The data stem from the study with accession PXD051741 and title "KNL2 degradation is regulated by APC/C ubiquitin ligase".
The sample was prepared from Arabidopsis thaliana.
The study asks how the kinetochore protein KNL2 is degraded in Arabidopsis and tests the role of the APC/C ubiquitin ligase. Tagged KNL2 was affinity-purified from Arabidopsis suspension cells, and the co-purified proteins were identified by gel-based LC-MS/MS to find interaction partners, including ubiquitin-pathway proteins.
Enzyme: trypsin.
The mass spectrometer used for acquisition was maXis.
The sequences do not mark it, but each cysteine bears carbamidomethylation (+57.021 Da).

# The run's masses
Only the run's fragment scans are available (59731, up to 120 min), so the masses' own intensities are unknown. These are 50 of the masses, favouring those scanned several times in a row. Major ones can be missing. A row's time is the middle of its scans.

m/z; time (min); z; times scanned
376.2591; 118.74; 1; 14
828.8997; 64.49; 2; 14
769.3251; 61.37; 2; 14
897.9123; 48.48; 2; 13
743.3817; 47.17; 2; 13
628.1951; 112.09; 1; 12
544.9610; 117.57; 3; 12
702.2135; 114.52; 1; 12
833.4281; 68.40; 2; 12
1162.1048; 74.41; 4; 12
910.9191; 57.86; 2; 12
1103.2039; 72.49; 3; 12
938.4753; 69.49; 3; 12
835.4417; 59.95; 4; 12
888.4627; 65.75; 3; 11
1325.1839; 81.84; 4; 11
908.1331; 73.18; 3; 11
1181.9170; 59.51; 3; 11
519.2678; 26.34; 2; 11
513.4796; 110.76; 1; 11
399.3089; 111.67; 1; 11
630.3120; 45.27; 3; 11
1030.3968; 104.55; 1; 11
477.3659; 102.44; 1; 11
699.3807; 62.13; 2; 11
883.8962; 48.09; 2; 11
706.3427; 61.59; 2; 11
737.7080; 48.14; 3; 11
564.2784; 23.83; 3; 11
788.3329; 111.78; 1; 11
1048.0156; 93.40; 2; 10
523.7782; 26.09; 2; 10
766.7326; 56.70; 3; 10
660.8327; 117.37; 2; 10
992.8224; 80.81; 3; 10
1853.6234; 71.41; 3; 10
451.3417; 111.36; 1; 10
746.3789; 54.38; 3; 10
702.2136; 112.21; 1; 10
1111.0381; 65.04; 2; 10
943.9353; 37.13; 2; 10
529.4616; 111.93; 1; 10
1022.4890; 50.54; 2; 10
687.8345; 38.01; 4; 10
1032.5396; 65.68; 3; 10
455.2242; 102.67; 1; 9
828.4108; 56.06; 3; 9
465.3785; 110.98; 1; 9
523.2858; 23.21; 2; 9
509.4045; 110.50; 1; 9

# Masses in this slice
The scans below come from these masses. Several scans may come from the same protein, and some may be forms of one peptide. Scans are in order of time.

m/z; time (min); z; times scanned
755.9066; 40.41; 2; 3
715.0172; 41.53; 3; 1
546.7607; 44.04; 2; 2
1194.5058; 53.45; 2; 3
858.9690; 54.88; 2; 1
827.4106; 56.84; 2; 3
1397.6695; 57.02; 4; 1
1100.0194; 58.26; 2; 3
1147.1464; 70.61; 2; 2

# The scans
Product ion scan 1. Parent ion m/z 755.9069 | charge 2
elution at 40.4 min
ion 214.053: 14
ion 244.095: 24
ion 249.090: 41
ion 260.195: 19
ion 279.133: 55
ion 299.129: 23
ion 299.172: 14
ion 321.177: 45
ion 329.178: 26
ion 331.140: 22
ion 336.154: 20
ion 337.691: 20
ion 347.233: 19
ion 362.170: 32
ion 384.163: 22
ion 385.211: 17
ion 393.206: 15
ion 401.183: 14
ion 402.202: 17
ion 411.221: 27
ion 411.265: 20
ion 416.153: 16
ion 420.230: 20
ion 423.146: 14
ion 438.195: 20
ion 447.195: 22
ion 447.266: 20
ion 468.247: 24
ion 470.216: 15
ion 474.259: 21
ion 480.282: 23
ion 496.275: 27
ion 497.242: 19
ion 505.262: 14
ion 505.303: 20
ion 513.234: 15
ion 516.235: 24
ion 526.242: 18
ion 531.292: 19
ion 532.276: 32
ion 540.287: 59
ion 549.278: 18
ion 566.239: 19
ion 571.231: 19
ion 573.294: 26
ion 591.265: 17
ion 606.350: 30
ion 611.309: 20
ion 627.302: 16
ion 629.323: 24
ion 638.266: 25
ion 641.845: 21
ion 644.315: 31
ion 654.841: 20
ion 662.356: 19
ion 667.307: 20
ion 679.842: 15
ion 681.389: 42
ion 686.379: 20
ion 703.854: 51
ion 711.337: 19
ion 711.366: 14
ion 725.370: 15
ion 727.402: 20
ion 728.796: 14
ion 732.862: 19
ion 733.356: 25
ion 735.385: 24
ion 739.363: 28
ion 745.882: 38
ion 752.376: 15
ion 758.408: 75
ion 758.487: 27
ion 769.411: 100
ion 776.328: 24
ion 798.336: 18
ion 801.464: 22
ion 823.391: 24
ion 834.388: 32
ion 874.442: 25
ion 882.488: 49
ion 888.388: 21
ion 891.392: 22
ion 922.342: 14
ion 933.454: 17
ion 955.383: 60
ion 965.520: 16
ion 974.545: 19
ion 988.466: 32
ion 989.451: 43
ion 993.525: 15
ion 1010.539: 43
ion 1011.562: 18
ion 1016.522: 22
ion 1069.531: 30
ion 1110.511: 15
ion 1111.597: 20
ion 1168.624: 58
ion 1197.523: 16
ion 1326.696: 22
Peak identities: 321.177 (y3), 505.303 (y5), 606.350 (y6), 769.411 (y7), 385.211 (y7^2), 882.488 (y8), 1010.539 (y9), 1111.597 (y10), 1168.624 (y11), 1326.696 (y13), 629.323 (b7), 752.376 (y7-17), 993.525 (y9-17), 654.841 (y13-18^2), 611.309 (b7-18), 725.370 (b8-17), 336.154 (internal YTA)
Top hit: LAGTGTQIYTALSSK
Conf.: almost certain, 99%
Next best: none found

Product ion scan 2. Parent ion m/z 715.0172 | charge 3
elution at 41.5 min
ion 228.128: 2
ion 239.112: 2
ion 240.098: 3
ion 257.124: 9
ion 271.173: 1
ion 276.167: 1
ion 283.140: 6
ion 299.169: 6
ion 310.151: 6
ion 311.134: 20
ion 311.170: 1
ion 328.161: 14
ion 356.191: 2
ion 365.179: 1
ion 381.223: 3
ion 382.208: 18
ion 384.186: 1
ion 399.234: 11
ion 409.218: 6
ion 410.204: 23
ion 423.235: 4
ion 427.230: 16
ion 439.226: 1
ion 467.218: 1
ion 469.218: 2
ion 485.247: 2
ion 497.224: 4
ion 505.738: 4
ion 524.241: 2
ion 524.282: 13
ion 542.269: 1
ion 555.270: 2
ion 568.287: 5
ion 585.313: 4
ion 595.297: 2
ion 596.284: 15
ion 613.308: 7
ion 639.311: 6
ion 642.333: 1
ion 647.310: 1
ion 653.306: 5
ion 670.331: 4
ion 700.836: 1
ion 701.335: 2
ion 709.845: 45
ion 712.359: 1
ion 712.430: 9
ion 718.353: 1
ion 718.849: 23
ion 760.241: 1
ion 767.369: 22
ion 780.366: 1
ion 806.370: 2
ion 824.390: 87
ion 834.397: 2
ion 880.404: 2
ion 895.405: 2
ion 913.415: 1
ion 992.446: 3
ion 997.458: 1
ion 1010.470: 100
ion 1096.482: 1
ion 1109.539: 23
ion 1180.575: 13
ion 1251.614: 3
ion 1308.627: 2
Peak identities: 276.167 (y2), 439.226 (y3), 647.310 (y11^2), 1010.470 (b8), 505.738 (b8^2), 1251.614 (b10), 497.224 (b8-17^2)
Top hit: VFRNSVFCLQPPGDSYTR
Conf.: about even, 50%
Next best: none found

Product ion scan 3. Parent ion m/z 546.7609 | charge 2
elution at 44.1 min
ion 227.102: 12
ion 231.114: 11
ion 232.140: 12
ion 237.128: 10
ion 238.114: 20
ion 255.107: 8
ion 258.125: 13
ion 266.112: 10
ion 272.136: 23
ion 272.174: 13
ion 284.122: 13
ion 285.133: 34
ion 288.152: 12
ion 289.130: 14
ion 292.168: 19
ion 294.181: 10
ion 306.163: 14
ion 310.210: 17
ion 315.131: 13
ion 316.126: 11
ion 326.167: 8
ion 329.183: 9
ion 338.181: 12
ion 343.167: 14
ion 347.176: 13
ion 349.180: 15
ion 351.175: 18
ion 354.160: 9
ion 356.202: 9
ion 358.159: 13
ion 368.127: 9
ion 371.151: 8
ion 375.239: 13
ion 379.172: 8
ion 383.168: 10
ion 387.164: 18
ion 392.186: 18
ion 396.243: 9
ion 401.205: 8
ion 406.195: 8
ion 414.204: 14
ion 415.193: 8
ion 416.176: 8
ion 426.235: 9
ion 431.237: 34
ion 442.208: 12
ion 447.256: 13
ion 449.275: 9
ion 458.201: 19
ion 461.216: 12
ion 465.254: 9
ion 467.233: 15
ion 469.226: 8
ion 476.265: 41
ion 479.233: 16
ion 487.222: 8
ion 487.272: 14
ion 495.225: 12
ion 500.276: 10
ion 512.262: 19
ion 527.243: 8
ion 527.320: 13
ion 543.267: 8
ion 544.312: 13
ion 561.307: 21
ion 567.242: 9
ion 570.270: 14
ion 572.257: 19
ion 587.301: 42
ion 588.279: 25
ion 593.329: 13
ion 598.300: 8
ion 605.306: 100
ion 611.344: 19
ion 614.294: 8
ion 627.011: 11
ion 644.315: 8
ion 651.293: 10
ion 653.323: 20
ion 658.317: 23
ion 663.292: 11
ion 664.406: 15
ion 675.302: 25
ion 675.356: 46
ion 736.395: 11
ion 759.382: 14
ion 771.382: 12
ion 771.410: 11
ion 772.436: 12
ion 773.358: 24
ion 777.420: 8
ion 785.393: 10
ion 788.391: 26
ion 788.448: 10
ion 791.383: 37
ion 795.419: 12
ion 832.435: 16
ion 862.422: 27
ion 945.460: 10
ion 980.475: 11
Peak identities: 306.163 (y2), 476.265 (y4), 605.306 (y5), 791.383 (y6), 862.422 (y7), 289.130 (y2-17), 587.301 (y5-18), 588.279 (y5-17), 945.460 (y8-18), 284.122 (b3-18), 387.164 (internal AWE), 458.201 (internal AWEA)
Top hit: ETAWEAVMR
Conf.: almost certain, 99%
Next best: none found

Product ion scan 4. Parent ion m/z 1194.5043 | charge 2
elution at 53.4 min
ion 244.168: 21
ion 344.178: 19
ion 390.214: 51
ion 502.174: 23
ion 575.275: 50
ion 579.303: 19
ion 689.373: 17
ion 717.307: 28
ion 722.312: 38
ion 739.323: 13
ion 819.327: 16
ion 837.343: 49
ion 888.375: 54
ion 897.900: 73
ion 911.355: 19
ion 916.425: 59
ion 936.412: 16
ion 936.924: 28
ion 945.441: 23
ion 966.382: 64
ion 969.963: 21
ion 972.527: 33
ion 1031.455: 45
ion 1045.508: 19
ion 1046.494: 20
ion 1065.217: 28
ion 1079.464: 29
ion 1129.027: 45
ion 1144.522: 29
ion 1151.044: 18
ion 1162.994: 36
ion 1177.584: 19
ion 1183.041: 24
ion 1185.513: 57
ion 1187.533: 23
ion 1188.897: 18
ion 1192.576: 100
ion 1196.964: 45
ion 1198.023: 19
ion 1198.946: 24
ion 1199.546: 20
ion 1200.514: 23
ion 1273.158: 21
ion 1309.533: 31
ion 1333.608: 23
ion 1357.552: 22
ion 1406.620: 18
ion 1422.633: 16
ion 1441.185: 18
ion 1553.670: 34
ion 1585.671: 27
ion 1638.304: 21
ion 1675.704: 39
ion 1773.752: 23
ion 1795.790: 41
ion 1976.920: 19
Peak identities: 1309.533 (y12), 1422.633 (y13), 1795.790 (y16), 722.312 (b7), 966.382 (b9), 1079.464 (b10), 1185.513 (p-18^2)
Top hit: SFASAEEEDLADSVSECVEGEK
Conf.: about even, 60%
Next best: none found

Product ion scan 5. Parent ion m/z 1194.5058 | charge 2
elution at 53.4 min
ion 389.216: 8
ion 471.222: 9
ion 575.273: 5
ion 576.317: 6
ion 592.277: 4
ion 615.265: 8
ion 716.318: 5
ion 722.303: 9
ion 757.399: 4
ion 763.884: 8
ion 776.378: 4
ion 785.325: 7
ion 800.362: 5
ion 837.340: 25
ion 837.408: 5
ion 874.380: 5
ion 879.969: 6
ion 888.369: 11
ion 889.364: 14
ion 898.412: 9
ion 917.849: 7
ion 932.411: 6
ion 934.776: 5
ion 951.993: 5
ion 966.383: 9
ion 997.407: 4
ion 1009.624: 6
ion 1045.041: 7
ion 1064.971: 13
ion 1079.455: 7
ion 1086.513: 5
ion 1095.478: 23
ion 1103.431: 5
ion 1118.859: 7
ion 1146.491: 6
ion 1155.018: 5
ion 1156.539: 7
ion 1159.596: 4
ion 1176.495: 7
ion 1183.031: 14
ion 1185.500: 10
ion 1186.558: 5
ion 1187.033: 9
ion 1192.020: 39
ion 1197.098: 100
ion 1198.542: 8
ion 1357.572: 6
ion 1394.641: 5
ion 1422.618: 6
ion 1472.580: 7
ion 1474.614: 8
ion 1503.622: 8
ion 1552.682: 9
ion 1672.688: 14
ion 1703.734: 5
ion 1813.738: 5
Peak identities: 1422.618 (y13), 722.303 (b7), 966.383 (b9), 1079.455 (b10), 889.364 (y16-18^2), 1185.500 (p-18^2)
Top hit: SFASAEEEDLADSVSECVEGEK
Conf.: about even, 60%
Next best: NEEELTSLDDYIENM[Oxidation]GENQK isolated at M+1 (less likely, 15%)
More than one peptide fits the precursor and some of the fragments.

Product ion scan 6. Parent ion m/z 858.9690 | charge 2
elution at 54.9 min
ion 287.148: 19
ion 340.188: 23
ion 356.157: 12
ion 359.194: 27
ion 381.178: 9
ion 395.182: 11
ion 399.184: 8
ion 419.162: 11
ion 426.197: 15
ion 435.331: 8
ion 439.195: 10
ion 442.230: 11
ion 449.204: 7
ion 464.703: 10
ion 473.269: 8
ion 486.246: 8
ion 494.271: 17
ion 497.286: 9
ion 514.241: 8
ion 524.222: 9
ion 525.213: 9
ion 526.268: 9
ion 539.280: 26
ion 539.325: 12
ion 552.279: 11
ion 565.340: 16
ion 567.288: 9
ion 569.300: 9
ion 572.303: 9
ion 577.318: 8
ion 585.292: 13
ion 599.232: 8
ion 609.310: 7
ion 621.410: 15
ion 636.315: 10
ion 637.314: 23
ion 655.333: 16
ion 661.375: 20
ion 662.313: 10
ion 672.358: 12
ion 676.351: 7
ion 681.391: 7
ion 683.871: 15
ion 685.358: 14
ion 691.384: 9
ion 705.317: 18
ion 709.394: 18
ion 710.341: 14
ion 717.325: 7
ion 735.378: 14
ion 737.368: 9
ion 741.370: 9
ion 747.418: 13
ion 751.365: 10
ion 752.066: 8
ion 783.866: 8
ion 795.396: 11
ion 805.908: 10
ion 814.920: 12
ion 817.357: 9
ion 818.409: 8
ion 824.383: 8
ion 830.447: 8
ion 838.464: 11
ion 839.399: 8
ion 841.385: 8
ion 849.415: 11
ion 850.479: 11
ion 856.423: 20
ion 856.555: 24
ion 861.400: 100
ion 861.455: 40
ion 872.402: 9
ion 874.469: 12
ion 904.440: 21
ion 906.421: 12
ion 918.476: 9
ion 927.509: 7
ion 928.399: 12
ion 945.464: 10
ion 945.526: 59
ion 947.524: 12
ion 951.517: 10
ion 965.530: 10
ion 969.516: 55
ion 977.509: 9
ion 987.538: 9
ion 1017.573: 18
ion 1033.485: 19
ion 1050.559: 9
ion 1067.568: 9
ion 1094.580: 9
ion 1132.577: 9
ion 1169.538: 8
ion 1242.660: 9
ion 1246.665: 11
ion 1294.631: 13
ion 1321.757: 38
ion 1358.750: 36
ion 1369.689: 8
Peak identities: none made
Top hit: no peptide assigned

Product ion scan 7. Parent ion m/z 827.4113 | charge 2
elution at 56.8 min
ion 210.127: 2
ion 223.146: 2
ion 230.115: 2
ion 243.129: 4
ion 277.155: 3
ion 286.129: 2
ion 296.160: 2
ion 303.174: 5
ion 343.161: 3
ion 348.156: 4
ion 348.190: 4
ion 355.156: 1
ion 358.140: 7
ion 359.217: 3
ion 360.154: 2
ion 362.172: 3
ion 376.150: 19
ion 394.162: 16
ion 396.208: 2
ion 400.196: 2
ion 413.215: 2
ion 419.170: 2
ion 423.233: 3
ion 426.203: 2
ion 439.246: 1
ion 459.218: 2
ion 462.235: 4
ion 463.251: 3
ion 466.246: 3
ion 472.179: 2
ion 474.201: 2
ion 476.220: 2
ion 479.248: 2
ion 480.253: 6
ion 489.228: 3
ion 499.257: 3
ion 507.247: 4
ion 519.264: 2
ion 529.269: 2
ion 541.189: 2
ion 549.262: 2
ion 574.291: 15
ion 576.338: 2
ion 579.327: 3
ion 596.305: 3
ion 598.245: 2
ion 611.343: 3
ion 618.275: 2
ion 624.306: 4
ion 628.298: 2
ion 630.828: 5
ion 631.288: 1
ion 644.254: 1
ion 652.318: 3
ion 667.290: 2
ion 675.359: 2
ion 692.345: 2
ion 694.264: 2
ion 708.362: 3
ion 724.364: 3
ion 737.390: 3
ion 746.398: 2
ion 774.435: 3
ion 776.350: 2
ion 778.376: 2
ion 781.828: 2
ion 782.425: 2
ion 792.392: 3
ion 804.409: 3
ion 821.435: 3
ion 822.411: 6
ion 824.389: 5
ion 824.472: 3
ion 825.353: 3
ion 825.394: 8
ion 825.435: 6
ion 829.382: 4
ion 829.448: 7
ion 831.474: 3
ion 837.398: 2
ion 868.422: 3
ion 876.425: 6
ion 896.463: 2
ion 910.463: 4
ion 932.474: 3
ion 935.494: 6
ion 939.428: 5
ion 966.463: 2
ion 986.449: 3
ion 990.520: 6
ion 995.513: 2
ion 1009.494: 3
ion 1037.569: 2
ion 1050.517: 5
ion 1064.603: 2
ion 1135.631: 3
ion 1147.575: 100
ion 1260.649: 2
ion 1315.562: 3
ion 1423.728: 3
Peak identities: 303.174 (y2), 466.246 (y3), 579.327 (y4), 708.362 (y5), 822.411 (y6), 935.494 (y7), 1050.517 (y8), 1147.575 (y9), 574.291 (y9^2), 1260.649 (y10), 630.828 (y10^2), 1423.728 (y11), 394.162 (b3), 507.247 (b4), 804.409 (y6-18), 376.150 (b3-18), 489.228 (b4-18), 479.248 (a4), 277.155 (internal YL), 343.161 (internal DLN)
Top hit: ETYLPDLNEIYQR
Conf.: almost certain, 99%
Next best: none found

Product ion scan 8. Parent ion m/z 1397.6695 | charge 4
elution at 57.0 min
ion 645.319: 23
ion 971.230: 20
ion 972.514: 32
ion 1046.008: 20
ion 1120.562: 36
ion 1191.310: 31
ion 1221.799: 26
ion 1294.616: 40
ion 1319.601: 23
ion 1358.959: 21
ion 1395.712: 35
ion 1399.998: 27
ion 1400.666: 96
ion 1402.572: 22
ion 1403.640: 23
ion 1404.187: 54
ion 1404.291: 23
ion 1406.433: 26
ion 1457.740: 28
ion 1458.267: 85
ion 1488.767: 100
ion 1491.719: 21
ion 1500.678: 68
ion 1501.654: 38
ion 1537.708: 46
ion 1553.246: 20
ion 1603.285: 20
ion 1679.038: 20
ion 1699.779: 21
Peak identities: none made
Top hit: not identified

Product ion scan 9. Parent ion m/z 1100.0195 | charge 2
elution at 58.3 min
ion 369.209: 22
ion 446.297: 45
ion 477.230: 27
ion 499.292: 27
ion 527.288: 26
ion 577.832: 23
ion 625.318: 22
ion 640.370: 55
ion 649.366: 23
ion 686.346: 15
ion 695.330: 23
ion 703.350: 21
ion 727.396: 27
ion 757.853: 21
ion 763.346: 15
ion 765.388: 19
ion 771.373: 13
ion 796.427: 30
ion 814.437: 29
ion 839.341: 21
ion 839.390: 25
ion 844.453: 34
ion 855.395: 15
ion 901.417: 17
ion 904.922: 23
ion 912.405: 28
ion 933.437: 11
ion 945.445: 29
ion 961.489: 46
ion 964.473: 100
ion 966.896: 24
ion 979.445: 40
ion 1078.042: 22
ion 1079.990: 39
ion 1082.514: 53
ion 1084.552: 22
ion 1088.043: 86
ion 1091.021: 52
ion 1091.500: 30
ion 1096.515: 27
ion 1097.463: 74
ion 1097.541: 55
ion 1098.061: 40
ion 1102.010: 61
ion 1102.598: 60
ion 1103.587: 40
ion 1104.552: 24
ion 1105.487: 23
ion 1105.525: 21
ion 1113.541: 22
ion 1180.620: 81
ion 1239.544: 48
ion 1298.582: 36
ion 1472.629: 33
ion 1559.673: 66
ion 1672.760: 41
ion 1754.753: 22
Peak identities: 446.297 (y4), 1096.515 (y10), 1298.582 (y12), 1472.629 (y14), 1559.673 (y15), 1672.760 (y16), 979.445 (y19^2), 527.288 (b6), 640.370 (b7), 727.396 (b8), 814.437 (b9), 964.473 (y9-17), 796.427 (b9-18), 1091.021 (p-18^2), 1091.500 (p-17^2)
Top hit: AVAGDLLSSSSDDADFSDSVLK
Conf.: highly likely, 90%
Next best: none found

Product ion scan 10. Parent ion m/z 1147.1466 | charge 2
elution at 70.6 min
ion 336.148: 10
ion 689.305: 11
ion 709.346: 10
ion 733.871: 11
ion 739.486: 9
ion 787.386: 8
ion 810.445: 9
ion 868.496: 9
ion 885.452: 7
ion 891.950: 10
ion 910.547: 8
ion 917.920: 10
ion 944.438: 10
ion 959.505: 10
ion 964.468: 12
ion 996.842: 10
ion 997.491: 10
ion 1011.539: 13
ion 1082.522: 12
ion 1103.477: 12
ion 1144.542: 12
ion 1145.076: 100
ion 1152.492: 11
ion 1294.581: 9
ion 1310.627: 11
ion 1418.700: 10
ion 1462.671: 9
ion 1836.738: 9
Peak identities: 739.486 (y7), 910.547 (y9), 1011.539 (b12)
Top hit: VGAAADLGGSVLTGTLGNPLGIIAR
Conf.: about even, 60%
Next best: none found

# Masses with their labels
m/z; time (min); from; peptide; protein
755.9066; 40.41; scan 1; LAGTGTQIYTALSSK; SCL14
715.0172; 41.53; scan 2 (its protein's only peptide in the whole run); VFRNSVFCLQPPGDSYTR (only a guess); GT14, if the peptide is right (rests on one peptide)
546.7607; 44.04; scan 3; ETAWEAVMR; SEC24A
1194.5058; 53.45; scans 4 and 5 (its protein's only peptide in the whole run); SFASAEEEDLADSVSECVEGEK (uncertain); C2 domain-containing protein (A0A5S9YCJ5), if the peptide is right (rests on one peptide)
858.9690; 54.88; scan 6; unassigned; -
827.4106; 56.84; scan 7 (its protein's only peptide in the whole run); ETYLPDLNEIYQR; MED15A (rests on one peptide)
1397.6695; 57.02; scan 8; unassigned; -
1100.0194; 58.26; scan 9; AVAGDLLSSSSDDADFSDSVLK; SCL14
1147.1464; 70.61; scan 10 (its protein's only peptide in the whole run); VGAAADLGGSVLTGTLGNPLGIIAR (uncertain); FLD, if the peptide is right (rests on one peptide)

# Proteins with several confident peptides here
- Scans 1 and 9: 2 peptides of Scarecrow-like protein 14 (SCL14, Q9XE58). These scans cover residues 67-88 and 445-459 of its 769 residues.